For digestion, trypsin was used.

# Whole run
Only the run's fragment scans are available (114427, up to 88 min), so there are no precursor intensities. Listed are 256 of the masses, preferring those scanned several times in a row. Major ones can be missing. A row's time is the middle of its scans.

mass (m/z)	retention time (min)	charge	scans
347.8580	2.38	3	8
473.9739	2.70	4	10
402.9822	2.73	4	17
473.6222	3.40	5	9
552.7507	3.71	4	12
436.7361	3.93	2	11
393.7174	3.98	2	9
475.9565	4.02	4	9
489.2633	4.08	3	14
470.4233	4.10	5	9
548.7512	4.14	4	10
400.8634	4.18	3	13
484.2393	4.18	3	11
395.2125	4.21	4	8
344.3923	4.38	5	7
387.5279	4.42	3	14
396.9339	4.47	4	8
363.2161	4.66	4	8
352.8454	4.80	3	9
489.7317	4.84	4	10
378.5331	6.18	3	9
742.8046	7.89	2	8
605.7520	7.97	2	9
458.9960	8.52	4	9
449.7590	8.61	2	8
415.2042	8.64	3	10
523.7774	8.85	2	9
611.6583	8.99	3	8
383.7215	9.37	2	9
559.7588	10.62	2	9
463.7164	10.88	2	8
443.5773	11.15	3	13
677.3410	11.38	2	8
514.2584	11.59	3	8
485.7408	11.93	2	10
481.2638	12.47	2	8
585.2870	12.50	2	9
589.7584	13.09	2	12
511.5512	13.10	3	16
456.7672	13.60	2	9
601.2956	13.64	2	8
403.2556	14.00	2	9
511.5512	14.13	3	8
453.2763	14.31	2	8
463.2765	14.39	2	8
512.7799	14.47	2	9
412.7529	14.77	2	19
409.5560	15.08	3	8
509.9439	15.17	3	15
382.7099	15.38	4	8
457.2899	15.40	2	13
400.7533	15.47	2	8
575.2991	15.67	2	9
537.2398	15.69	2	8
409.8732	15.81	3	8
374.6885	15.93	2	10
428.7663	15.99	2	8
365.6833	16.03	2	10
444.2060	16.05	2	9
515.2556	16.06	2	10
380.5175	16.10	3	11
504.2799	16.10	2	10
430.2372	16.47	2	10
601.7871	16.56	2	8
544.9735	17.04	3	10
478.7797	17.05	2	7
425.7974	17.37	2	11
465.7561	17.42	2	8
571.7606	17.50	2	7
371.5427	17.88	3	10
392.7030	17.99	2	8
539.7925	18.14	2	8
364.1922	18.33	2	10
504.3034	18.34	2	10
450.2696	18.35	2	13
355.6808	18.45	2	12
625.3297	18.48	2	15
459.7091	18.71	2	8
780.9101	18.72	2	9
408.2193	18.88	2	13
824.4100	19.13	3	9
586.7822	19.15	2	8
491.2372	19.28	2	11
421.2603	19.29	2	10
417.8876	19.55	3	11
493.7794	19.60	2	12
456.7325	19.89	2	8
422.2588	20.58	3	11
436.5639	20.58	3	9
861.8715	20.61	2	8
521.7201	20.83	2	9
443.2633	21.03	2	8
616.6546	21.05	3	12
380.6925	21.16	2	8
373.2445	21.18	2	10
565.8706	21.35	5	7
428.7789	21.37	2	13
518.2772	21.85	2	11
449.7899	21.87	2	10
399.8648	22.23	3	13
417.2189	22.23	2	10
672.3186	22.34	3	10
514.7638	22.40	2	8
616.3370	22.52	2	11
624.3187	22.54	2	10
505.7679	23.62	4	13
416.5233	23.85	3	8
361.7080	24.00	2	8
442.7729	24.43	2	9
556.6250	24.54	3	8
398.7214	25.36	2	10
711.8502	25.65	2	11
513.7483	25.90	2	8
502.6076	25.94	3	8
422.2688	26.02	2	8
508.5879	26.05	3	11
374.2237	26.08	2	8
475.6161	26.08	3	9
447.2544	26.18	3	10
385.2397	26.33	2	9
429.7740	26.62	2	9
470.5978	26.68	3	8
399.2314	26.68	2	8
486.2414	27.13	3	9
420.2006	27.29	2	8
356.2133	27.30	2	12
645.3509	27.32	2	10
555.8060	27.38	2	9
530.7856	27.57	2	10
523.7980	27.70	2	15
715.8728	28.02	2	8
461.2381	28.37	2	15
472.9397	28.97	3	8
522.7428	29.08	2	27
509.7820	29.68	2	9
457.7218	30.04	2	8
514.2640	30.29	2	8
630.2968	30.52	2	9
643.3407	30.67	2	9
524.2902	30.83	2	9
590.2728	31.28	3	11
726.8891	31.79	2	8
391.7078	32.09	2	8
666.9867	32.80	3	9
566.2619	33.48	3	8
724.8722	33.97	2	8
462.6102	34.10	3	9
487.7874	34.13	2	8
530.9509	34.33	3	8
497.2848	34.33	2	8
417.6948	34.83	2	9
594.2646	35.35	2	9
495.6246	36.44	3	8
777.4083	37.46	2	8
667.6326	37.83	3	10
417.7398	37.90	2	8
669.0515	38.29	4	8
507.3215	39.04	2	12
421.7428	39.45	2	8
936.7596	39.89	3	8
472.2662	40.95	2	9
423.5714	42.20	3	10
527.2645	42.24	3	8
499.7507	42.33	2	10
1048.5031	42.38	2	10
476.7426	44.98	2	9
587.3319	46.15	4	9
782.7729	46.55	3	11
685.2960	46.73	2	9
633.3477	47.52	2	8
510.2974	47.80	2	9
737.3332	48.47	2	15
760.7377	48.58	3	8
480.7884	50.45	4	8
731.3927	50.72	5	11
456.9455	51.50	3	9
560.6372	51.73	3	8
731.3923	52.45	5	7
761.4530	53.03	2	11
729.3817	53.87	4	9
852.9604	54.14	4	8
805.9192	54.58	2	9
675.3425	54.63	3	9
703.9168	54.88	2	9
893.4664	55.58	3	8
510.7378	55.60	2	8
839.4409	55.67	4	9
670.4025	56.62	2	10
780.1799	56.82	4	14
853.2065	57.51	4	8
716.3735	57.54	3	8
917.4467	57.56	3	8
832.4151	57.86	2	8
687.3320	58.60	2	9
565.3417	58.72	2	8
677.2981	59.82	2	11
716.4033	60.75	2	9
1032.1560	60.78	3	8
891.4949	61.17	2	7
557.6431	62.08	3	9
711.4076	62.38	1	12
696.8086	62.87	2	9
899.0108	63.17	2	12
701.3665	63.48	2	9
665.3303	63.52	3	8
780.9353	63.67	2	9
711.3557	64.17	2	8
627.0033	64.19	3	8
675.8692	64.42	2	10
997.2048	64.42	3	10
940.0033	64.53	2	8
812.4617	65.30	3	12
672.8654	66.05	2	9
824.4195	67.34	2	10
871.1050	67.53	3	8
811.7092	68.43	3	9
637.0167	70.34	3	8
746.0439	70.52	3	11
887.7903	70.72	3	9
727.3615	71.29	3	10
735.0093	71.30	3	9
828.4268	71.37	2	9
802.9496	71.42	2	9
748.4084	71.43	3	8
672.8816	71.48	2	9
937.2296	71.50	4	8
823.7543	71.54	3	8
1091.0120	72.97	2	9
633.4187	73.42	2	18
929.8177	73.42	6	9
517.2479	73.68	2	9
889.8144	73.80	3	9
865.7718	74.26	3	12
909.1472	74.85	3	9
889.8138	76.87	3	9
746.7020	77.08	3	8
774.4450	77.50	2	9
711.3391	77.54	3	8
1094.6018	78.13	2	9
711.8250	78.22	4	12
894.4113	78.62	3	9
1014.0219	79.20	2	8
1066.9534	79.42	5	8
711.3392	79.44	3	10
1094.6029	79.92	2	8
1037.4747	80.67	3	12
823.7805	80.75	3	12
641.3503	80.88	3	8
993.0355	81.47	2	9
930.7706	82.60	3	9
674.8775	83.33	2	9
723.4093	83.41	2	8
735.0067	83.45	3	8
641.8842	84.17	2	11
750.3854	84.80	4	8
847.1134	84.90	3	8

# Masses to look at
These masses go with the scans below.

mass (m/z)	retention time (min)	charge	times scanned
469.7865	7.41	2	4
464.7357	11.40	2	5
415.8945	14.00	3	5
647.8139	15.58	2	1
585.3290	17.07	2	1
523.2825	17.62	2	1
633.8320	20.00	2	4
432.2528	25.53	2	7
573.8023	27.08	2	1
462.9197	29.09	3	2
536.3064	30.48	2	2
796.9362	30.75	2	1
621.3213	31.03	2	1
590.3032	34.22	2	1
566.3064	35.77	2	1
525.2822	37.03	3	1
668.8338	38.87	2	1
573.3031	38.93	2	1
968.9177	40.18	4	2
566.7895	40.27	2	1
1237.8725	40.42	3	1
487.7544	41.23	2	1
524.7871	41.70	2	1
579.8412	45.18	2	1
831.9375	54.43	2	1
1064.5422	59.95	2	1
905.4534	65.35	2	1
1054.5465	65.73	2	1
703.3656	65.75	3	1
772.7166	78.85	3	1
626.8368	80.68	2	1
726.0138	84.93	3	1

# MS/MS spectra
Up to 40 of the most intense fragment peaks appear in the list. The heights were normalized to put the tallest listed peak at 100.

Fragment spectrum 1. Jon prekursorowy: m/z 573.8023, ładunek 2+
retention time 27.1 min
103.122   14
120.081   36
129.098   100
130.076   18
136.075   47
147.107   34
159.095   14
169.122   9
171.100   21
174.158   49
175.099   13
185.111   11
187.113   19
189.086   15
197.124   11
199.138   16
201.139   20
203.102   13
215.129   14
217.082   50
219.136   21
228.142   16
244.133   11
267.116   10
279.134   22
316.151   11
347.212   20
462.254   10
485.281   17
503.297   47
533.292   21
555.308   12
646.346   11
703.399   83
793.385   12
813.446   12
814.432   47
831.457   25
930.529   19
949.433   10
Candidate sequences:
  TDVQGIADSLK	0.99
Interpreted peaks: 189.09 is a2 | 217.08 is b2 | 316.15 is b3 | 462.25 is y4 | 533.29 is y5 | 703.40 is y7 | 813.45 is y8-H2O | 814.43 is y8-NH3 | 831.46 is y8 | 930.53 is y9

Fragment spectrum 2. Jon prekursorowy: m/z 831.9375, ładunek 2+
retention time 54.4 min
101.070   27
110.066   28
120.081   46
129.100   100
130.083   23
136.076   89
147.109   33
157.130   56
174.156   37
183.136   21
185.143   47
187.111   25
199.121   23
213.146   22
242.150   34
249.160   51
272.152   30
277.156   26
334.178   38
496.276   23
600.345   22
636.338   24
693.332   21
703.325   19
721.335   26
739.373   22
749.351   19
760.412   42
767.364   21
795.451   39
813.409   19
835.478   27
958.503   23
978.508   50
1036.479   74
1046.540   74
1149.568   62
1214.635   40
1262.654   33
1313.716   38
Candidate sequences:
  SALQLISSLESEEQK isolated at M+1	0.60
  something unlisted	0.40
Interpreted peaks: 101.07 is Imm-Q | 496.28 is b5-NH3 | 1036.48 is y9 | 1149.57 is y10 | 1262.65 is y11

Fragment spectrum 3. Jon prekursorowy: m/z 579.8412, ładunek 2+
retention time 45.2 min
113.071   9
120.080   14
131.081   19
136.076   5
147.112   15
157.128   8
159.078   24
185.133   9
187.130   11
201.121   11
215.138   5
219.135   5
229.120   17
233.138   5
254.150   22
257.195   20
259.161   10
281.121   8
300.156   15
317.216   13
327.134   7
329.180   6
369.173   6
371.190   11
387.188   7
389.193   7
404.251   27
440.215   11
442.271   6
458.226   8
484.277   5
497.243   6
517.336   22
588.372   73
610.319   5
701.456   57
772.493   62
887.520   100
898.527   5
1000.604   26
Candidate sequences:
  GTLDAIALSGIK	0.99
Interpreted peaks: 131.08 is a2 | 147.11 is y1 | 159.08 is b2 | 215.14 is TL internal | 229.12 is LD internal | 254.15 is b3-H2O | 300.16 is LDA internal | 317.22 is y3 | 329.18 is ALSG internal | 369.17 is b4-H2O | 371.19 is DAIA internal | 387.19 is b4 | 404.25 is y4 | 440.22 is b5-H2O | 458.23 is b5 | 517.34 is y5 | 588.37 is y6 | 701.46 is y7 | 772.49 is y8 | 887.52 is y9 | 1000.60 is y10

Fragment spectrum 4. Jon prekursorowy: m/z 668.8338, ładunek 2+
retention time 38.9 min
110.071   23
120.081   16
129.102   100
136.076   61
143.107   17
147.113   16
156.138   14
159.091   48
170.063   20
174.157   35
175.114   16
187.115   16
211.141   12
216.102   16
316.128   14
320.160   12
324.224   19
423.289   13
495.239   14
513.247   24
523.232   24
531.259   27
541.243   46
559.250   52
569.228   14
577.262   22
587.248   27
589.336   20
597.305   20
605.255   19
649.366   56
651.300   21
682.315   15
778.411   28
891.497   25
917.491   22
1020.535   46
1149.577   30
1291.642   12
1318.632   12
Candidate sequences:
  WEEIEPTLYR isolated at M+1	0.99
Interpreted peaks: 136.08 is Imm-Y | 159.09 is Imm-W | 316.13 is b2 | 649.37 is y5 | 778.41 is y6 | 891.50 is y7 | 1020.54 is y8 | 1149.58 is y9

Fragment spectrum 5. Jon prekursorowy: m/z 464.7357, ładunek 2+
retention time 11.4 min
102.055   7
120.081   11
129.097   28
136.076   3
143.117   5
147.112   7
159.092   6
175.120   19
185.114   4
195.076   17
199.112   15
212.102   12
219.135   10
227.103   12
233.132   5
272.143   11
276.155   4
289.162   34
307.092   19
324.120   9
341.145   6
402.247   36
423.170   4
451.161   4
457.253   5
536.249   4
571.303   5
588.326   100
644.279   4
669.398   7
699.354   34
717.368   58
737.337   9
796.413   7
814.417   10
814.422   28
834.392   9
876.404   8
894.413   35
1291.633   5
Candidate sequences:
  NPEWINR	0.99
Interpreted peaks: 102.06 is Imm-E | 159.09 is Imm-W | 175.12 is y1 | 195.08 is b2-NH3 | 212.10 is b2 | 227.10 is PE internal | 289.16 is y2 | 324.12 is b3-NH3 | 341.15 is b3 | 402.25 is y3 | 571.30 is y4-NH3 | 588.33 is y4 | 699.35 is y5-H2O | 717.37 is y5 | 796.41 is y6-H2O | 814.42 is y6

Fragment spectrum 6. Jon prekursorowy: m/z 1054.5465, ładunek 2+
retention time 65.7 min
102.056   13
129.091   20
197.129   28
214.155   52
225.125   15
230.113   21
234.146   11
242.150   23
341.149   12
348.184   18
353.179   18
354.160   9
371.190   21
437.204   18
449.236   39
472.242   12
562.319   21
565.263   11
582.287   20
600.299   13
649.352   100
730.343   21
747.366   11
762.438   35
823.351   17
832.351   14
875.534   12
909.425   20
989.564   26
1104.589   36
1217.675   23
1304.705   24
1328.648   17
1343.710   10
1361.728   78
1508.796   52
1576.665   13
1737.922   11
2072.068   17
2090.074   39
Candidate sequences:
  QIETQFGSLDNLISLTNSK	0.99
Interpreted peaks: 102.06 is Imm-E | 214.16 is a2 | 225.13 is b2-NH3 | 230.11 is TQ internal | 234.15 is y2 | 242.15 is b2 | 348.18 is y3 | 353.18 is b3-H2O | 371.19 is b3 | 449.24 is y4 | 472.24 is b4 | 562.32 is y5 | 582.29 is b5-H2O | 600.30 is b5 | 649.35 is y6 | 730.34 is b6-NH3 | 747.37 is b6 | 762.44 is y7 | 989.56 is y9 | 1104.59 is y10 | 1217.68 is y11 | 1304.71 is y12 | 1328.65 is b12-H2O | 1343.71 is y13-H2O | 1361.73 is y13 | 1508.80 is y14

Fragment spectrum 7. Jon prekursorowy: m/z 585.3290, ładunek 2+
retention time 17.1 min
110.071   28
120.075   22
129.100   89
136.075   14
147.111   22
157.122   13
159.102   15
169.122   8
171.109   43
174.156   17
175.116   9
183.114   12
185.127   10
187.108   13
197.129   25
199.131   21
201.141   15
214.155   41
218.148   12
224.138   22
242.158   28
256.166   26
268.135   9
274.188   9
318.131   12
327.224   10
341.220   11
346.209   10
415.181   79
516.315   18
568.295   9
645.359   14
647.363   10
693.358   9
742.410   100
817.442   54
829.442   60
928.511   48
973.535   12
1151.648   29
Candidate sequences:
  QLVSPEGLQAK	0.99
Interpreted peaks: 147.11 is y1 | 214.16 is a2 | 218.15 is y2 | 224.14 is b2-H2O | 341.22 is b3 | 346.21 is y3 | 516.32 is y5 | 645.36 is y6 | 693.36 is b7-H2O | 742.41 is y7 | 829.44 is y8 | 928.51 is y9

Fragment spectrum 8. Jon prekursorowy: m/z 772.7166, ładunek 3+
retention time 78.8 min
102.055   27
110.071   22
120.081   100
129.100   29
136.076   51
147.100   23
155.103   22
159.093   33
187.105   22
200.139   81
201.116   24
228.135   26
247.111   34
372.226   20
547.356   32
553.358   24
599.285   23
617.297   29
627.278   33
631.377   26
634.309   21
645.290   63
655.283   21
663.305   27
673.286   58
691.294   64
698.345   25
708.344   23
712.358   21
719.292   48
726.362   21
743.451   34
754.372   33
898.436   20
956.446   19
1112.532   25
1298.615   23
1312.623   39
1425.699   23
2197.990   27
Candidate sequences:
  NIYNGLDVLAEDVESEIQHR isolated at M+2	0.80
  NIYN(deam)GLDVLAEDVESEIQHR isolated at M+1	0.10
Either deamidation, or the instrument picked a heavier isotope.
Interpreted peaks for the first candidate: 102.06 is Imm-E | 110.07 is Imm-H | 136.08 is Imm-Y | 200.14 is a2 | 228.14 is b2 | 754.37 is y13-NH3^2 | 898.44 is y7 | 1112.53 is y9 | 1312.62 is y11 | 1425.70 is y12

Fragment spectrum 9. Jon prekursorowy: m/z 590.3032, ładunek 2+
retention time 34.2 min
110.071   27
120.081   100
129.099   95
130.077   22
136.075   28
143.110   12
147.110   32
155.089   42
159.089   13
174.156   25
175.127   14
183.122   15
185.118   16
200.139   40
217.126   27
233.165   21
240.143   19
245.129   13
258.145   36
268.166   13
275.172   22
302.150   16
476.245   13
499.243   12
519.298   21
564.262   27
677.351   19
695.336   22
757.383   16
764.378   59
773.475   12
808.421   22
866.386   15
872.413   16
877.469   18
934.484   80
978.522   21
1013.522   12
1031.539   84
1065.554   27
Candidate sequences:
  FPGLSLSSDQK isolated at M+1	0.90
Interpreted peaks: 120.08 is Imm-F | 245.13 is b2 | 258.15 is y2-NH3 | 268.17 is PGL internal | 275.17 is y2 | 302.15 is b3 | 564.26 is y5 | 677.35 is y6 | 764.38 is y7 | 877.47 is y8 | 934.48 is y9 | 1013.52 is y10-H2O | 1031.54 is y10

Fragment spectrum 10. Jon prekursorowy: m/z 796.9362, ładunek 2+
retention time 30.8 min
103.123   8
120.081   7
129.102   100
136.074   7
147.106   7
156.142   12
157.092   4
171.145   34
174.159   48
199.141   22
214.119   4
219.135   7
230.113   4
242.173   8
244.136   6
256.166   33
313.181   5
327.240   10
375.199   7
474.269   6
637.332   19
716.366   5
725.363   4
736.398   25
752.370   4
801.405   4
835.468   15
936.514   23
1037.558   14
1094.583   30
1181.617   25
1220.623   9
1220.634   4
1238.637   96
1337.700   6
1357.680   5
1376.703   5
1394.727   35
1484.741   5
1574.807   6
Candidate sequences:
  VVGVGSGTTVVYVAER	0.99
Interpreted peaks: 136.07 is Imm-Y | 199.14 is b2 | 214.12 is GVG internal | 256.17 is b3 | 375.20 is y3 | 474.27 is y4 | 637.33 is y5 | 736.40 is y6 | 835.47 is y7 | 936.51 is y8 | 1037.56 is y9 | 1094.58 is y10 | 1181.62 is y11 | 1220.62 is y12-H2O | 1238.64 is y12 | 1337.70 is y13 | 1394.73 is y14

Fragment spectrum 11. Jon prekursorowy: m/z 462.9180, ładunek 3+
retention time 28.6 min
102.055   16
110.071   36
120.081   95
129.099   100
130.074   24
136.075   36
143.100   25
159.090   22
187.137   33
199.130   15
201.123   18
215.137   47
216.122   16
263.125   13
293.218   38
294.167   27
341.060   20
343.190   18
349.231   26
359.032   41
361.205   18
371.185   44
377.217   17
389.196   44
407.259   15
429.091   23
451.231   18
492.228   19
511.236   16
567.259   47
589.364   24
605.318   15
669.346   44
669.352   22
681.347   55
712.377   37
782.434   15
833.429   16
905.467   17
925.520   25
Candidate sequences:
  RHIFDLIDTEK	0.99
Interpreted peaks: 102.06 is Imm-E | 110.07 is Imm-H | 120.08 is Imm-F | 294.17 is b2 | 407.26 is b3 | 492.23 is y4 | 605.32 is y5 | 669.35 is b5 | 782.43 is b6 | 833.43 is y7

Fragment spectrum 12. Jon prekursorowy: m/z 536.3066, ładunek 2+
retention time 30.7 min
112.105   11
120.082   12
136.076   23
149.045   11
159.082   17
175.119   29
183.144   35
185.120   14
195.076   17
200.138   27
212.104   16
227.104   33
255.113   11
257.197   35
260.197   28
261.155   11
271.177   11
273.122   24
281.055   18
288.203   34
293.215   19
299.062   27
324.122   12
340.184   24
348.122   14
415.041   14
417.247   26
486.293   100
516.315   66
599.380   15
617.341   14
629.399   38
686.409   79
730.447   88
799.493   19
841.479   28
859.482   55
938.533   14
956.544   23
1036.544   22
Candidate sequences:
  ASNISIPEIK	0.99
Interpreted peaks: 260.20 is y2 | 273.12 is b3 | 486.29 is y4 | 599.38 is y5 | 686.41 is y6 | 799.49 is y7

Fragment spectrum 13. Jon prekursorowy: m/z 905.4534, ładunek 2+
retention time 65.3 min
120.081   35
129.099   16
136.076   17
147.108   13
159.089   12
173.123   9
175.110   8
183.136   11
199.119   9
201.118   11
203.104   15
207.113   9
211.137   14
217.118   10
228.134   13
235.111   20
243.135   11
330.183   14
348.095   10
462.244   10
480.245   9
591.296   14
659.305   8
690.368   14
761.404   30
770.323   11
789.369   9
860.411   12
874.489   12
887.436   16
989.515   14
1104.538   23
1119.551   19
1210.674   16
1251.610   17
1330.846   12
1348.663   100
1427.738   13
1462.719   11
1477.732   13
Candidate sequences:
  FSINPFDDIAVEESVK	0.99
Interpreted peaks: 120.08 is Imm-F | 207.11 is a2 | 228.13 is IN internal | 235.11 is b2 | 330.18 is b3-H2O | 591.30 is y5 | 659.31 is PFDDIA internal | 690.37 is y6 | 761.40 is y7 | 874.49 is y8 | 989.52 is y9 | 1104.54 is y10 | 1251.61 is y11 | 1348.66 is b12 | 1462.72 is y13

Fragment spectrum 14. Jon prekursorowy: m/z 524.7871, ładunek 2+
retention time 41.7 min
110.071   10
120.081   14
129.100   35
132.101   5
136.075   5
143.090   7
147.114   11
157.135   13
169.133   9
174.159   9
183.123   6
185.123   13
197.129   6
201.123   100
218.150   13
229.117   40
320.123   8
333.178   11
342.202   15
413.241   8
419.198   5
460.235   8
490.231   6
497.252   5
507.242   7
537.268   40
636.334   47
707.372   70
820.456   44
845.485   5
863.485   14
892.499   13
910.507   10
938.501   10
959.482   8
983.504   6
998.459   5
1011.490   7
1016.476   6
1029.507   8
Candidate sequences:
  DIIAVGFDAK	0.99
Interpreted peaks: 120.08 is Imm-F | 147.11 is y1 | 201.12 is a2 | 218.15 is y2 | 229.12 is b2 | 320.12 is GFD internal | 333.18 is y3 | 342.20 is b3 | 413.24 is b4 | 537.27 is y5 | 636.33 is y6 | 707.37 is y7 | 820.46 is y8

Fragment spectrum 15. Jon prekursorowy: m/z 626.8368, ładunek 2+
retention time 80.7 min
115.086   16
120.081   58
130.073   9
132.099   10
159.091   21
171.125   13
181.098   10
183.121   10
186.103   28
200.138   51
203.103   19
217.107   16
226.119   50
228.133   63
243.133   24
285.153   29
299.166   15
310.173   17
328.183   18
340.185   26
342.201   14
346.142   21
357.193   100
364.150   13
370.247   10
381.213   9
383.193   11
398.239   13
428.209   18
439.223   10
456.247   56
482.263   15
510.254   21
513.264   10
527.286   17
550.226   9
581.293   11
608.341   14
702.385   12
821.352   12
Candidate sequences: no peptide assigned

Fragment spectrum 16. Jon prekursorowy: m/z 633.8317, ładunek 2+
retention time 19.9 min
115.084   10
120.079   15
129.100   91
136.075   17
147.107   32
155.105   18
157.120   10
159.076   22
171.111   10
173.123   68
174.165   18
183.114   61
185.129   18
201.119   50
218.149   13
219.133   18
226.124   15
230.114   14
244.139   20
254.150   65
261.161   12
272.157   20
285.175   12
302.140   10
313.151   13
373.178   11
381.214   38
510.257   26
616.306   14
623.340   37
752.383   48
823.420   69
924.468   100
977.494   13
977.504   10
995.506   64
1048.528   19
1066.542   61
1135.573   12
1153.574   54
Candidate sequences:
  LSAATAELEYAK	0.99
Interpreted peaks: 136.08 is Imm-Y | 159.08 is SA internal | 183.11 is b2-H2O | 218.15 is y2 | 230.11 is SAA internal | 254.15 is b3-H2O | 272.16 is b3 | 381.21 is y3 | 510.26 is y4 | 623.34 is y5 | 752.38 is y6 | 823.42 is y7 | 924.47 is y8 | 977.49 is y9-H2O | 995.51 is y9 | 1048.53 is y10-H2O | 1066.54 is y10 | 1135.57 is y11-H2O | 1153.57 is y11

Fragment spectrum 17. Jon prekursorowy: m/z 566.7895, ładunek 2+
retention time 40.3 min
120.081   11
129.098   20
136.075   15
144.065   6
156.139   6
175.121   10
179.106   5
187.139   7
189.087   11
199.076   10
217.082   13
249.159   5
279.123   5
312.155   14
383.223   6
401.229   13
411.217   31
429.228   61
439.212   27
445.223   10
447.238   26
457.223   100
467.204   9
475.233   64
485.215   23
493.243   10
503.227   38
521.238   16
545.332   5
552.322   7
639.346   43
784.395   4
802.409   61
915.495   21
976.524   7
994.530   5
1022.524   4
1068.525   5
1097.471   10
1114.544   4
Candidate sequences:
  DTLYSYITR isolated at M+1	0.99
Interpreted peaks: 136.08 is Imm-Y | 175.12 is y1 | 189.09 is a2 | 217.08 is b2 | 312.16 is b3-H2O | 639.35 is y5 | 784.40 is y6-H2O | 802.41 is y6 | 915.50 is y7

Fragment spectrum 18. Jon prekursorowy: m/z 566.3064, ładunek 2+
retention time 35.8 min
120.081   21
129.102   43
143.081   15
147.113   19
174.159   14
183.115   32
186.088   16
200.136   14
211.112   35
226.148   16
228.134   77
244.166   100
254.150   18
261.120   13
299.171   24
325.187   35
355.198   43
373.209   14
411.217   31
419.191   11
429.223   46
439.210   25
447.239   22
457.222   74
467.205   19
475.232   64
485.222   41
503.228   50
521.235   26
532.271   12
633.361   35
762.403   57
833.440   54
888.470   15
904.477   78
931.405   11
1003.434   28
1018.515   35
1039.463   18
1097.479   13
Candidate sequences:
  LNAAEFIEPK	0.99
Interpreted peaks: 120.08 is Imm-F | 129.10 is y1-H2O | 143.08 is AA internal | 147.11 is y1 | 186.09 is NA internal | 228.13 is b2 | 244.17 is y2 | 299.17 is b3 | 355.20 is y3-H2O | 373.21 is y3 | 419.19 is AAEF internal | 633.36 is y5 | 762.40 is y6 | 833.44 is y7 | 904.48 is y8 | 1018.52 is y9

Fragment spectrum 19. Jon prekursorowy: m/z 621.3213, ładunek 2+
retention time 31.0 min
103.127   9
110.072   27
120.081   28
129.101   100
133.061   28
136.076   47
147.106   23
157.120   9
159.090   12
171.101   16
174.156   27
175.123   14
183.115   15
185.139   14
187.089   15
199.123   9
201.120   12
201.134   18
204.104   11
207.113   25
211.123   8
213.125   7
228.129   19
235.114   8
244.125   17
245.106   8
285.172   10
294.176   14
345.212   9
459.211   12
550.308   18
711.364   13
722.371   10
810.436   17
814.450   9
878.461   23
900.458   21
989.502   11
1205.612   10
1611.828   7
Candidate sequences: unknown

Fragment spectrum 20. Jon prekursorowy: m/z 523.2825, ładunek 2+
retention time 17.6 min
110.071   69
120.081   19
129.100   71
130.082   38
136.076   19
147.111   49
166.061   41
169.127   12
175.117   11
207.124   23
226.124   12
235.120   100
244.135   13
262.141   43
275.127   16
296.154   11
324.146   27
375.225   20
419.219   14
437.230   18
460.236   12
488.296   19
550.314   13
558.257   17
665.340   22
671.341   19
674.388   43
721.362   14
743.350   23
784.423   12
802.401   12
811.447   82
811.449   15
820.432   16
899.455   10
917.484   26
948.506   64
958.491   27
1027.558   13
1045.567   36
Candidate sequences:
  PHHWLLDK	0.99
Interpreted peaks: 110.07 is Imm-H | 147.11 is y1 | 207.12 is a2 | 235.12 is b2 | 262.14 is y2 | 275.13 is HH internal | 324.15 is HW internal | 375.23 is y3 | 437.23 is HWL internal | 550.31 is HWLL internal | 558.26 is b4 | 671.34 is b5 | 674.39 is y5 | 784.42 is b6 | 811.45 is y6 | 899.46 is b7 | 948.51 is y7

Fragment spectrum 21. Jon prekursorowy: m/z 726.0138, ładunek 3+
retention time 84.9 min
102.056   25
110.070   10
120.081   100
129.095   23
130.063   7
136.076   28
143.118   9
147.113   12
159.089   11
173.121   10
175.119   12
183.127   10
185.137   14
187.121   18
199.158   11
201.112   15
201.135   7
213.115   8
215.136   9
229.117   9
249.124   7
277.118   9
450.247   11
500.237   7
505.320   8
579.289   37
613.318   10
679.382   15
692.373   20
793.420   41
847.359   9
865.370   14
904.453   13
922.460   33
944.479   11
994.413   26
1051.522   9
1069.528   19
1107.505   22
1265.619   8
Candidate sequences:
  FPEFSQEELFETIEQFR	0.98
Interpreted peaks: 102.06 is Imm-E | 120.08 is Imm-F | 175.12 is y1 | 249.12 is EF-CO internal | 277.12 is EF internal | 450.25 is y3 | 500.24 is QEEL internal | 579.29 is y4 | 692.37 is y5 | 793.42 is y6 | 847.36 is b7-H2O | 865.37 is b7 | 904.45 is y7-H2O | 922.46 is y7 | 994.41 is b8 | 1051.52 is y8-H2O | 1069.53 is y8 | 1107.51 is b9

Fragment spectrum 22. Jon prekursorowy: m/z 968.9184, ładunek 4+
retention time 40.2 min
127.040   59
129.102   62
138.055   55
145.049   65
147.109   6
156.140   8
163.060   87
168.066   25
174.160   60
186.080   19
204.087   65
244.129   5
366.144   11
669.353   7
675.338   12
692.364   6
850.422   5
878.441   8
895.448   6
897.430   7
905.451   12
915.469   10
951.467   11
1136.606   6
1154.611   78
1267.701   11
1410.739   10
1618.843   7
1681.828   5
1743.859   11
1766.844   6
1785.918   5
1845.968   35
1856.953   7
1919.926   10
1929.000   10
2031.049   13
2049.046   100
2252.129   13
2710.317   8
Candidate sequences:
  LN(HexNAc2Hex10)TSYIPFLQHTFHK	0.90
Interpreted peaks: 129.10 is y1-H2O | 138.06 is ox HexNAc fragment | 168.07 is ox HexNAc-2H2O | 186.08 is ox HexNAc-H2O | 204.09 is ox HexNAc | 366.14 is ox HexHexNAc | 669.35 is y5 | 675.34 is b6-NH3 | 692.36 is b6 | 1136.61 is y9-H2O | 1154.61 is y9 | 1267.70 is y10 | 1618.84 is y13 | 1845.97 is Y0 | 2049.05 is Y1 | 2252.13 is Y2

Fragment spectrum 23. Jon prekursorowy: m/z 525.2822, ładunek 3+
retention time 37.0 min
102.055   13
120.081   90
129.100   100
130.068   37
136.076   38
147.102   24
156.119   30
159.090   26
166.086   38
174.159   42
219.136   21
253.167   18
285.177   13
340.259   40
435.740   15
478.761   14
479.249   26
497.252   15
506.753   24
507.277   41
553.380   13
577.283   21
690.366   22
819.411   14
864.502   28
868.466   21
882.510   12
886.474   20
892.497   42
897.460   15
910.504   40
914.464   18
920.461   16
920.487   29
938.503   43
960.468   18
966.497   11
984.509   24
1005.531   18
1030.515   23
Candidate sequences:
  QKLPWTELSDVEK isolated at M+1	0.75
  something unlisted	0.25
Interpreted peaks: 102.06 is Imm-E | 120.08 is b2-H2O^2 | 130.07 is y2-NH3^2 | 159.09 is Imm-W | 577.28 is y5 | 690.37 is y6 | 819.41 is y7 | 920.46 is y8

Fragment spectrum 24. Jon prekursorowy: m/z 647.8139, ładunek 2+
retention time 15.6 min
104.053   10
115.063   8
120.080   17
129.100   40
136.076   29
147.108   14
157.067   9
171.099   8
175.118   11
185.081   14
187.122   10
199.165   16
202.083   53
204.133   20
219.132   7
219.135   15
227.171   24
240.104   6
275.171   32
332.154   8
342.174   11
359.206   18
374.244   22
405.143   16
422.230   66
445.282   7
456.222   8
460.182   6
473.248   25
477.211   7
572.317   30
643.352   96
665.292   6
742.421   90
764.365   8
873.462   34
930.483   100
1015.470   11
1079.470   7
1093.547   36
Candidate sequences:
  SNYGMVAVNPSR	0.99
Interpreted peaks: 104.05 is Imm-M | 136.08 is Imm-Y | 175.12 is y1 | 202.08 is b2 | 342.17 is y3-NH3 | 359.21 is y3 | 405.14 is b4-NH3 | 456.22 is y4-NH3 | 473.25 is y4 | 572.32 is y5 | 643.35 is y6 | 742.42 is y7 | 873.46 is y8 | 930.48 is y9 | 1015.47 is b10-H2O | 1093.55 is y10

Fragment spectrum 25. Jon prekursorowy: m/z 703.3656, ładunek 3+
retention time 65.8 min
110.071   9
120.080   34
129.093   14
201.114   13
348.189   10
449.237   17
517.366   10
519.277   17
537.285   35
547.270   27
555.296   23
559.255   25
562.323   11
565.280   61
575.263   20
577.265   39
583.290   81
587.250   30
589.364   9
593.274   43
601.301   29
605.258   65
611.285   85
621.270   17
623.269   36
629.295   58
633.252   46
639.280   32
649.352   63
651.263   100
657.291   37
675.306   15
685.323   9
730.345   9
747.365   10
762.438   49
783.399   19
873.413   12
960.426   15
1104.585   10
Same neutral mass as scan 6, in a different charge state and at about the same time. Recurring here: scan 6's b6, y3, y4, y5, y6, y7 and y10.
Candidate sequences:
  QIETQFGSLDNLISLTNSK	0.90
Interpreted peaks: 120.08 is Imm-F | 348.19 is y3 | 449.24 is y4 | 562.32 is y5 | 649.35 is y6 | 730.35 is b6-NH3 | 747.37 is b6 | 762.44 is y7 | 873.41 is b8-H2O | 1104.59 is y10

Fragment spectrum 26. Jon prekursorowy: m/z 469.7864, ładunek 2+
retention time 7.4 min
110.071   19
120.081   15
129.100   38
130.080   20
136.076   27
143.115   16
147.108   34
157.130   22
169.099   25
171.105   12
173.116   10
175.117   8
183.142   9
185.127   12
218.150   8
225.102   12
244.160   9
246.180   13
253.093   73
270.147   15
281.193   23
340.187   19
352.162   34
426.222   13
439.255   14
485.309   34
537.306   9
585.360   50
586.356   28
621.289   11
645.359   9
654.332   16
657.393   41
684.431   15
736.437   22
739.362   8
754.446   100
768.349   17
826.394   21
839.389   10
Candidate sequences:
  LAPATPAVAK	0.99
Interpreted peaks: 185.13 is b2 | 218.15 is y2 | 270.15 is PAT internal | 485.31 is y5 | 537.31 is PATPAV internal | 586.36 is y6 | 657.39 is y7 | 736.44 is y8-H2O | 754.45 is y8

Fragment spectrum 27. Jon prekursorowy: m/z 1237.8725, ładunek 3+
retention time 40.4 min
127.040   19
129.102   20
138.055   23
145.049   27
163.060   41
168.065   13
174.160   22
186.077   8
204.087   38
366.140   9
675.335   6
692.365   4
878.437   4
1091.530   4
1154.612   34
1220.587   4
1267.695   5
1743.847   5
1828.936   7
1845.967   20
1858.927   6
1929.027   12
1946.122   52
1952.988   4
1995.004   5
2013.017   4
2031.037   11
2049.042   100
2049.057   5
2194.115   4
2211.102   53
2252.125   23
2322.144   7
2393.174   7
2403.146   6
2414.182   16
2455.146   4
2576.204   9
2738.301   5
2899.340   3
Candidate sequences: no reliable match

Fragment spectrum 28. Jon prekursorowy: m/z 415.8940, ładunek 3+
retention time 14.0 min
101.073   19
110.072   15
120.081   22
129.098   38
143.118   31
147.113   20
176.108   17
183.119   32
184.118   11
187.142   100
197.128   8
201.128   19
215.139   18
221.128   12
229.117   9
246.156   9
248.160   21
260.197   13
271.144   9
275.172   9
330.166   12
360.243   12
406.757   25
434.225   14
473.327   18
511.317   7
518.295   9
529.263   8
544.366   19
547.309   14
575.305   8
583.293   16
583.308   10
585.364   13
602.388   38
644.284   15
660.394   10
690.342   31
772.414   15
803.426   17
Candidate sequences:
  ITIDLGDKDQK	0.99
Interpreted peaks: 147.11 is y1 | 187.14 is a2 | 197.13 is b2-H2O | 215.14 is b2 | 275.17 is y2 | 330.17 is TID internal | 518.30 is y4 | 690.34 is y6 | 803.43 is y7

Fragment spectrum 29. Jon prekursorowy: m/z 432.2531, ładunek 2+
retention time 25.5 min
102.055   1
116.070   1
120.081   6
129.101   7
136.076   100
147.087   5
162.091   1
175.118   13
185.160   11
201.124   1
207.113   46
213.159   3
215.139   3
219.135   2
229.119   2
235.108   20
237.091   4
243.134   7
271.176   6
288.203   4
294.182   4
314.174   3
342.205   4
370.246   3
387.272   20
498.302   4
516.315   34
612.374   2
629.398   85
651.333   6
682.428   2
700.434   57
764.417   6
Candidate sequences:
  YALEVIR	0.99
Interpreted peaks: 102.06 is Imm-E | 136.08 is Imm-Y | 175.12 is y1 | 201.12 is EV-CO internal | 207.11 is a2 | 213.16 is VI internal | 215.14 is LE-CO internal | 229.12 is EV internal | 235.11 is b2 | 243.13 is LE internal | 271.18 is y2-NH3 | 288.20 is y2 | 314.17 is ALE internal | 342.21 is y6-NH3^2 | 370.25 is y3-NH3 | 387.27 is y3 | 498.30 is y4-H2O | 516.32 is y4 | 612.37 is y5-NH3 | 629.40 is y5 | 682.43 is y6-H2O | 700.43 is y6

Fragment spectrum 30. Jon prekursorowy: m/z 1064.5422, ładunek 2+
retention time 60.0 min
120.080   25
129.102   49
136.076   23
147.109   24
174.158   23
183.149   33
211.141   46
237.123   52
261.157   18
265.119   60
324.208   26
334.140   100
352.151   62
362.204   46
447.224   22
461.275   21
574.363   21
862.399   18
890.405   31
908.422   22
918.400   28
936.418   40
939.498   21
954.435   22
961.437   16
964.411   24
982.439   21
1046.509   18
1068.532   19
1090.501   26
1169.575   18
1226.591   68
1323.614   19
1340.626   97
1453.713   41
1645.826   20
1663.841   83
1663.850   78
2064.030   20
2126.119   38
Candidate sequences:
  TYSLPLLNGTESYDLVTNK	0.99
Interpreted peaks: 129.10 is y1-H2O | 136.08 is Imm-Y | 237.12 is a2 | 261.16 is y2 | 265.12 is b2 | 334.14 is b3-H2O | 352.15 is b3 | 362.20 is y3 | 447.22 is b4-H2O | 461.28 is y4 | 574.36 is y5 | 1068.53 is y9 | 1169.58 is y10 | 1226.59 is y11 | 1323.61 is y12-NH3 | 1340.63 is y12 | 1453.71 is y13 | 1645.83 is y15-H2O | 1663.85 is y15

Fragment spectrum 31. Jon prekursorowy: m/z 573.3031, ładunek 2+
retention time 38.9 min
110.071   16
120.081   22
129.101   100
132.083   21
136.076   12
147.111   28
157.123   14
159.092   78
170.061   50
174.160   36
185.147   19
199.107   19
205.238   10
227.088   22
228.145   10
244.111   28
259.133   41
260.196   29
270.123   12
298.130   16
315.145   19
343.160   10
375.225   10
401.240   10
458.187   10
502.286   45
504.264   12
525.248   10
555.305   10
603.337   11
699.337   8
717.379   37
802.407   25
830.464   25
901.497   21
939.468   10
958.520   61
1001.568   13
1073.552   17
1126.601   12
Candidate sequences:
  WGAINVEDIK isolated at M+1	0.99
Interpreted peaks: 129.10 is y1-H2O | 147.11 is y1 | 159.09 is Imm-W | 244.11 is b2 | 260.20 is y2 | 315.15 is b3 | 343.16 is NVE internal | 375.23 is y3 | 458.19 is NVED internal | 504.26 is y4 | 525.25 is b5-NH3 | 603.34 is y5 | 717.38 is y6 | 830.46 is y7 | 901.50 is y8 | 958.52 is y9

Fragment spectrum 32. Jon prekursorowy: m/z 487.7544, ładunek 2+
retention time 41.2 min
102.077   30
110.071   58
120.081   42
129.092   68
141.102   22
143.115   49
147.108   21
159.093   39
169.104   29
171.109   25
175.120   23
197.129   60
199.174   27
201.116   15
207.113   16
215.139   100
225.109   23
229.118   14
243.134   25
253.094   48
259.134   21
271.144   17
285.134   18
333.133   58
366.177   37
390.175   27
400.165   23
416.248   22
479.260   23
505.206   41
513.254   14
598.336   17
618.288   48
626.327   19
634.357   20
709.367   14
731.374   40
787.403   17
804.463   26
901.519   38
Candidate sequences: unidentified

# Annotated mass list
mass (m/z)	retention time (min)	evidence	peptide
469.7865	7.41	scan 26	LAPATPAVAK
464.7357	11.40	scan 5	NPEWINR
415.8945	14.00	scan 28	ITIDLGDKDQK
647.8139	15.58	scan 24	SNYGMVAVNPSR
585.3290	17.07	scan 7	QLVSPEGLQAK
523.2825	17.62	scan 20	PHHWLLDK
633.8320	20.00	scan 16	LSAATAELEYAK
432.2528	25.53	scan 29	YALEVIR
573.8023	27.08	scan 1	TDVQGIADSLK
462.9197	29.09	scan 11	RHIFDLIDTEK
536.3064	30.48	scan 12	ASNISIPEIK
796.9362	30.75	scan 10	VVGVGSGTTVVYVAER
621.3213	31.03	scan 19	unknown
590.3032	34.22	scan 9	FPGLSLSSDQK isolated at M+1
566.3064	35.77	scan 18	LNAAEFIEPK
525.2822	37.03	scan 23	QKLPWTELSDVEK isolated at M+1 (uncertain)
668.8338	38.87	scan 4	WEEIEPTLYR isolated at M+1
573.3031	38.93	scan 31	WGAINVEDIK isolated at M+1
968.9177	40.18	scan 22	LN(HexNAc2Hex10)TSYIPFLQHTFHK
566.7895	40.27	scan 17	DTLYSYITR isolated at M+1
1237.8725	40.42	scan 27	unknown
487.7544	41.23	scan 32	unknown
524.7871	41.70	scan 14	DIIAVGFDAK
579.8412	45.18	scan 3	GTLDAIALSGIK
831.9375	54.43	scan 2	SALQLISSLESEEQK isolated at M+1 (uncertain)
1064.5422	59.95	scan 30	TYSLPLLNGTESYDLVTNK
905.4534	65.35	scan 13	FSINPFDDIAVEESVK
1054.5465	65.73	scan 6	QIETQFGSLDNLISLTNSK
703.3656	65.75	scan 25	QIETQFGSLDNLISLTNSK
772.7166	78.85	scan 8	NIYNGLDVLAEDVESEIQHR isolated at M+2 (uncertain)
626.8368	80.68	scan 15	unknown
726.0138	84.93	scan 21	FPEFSQEELFETIEQFR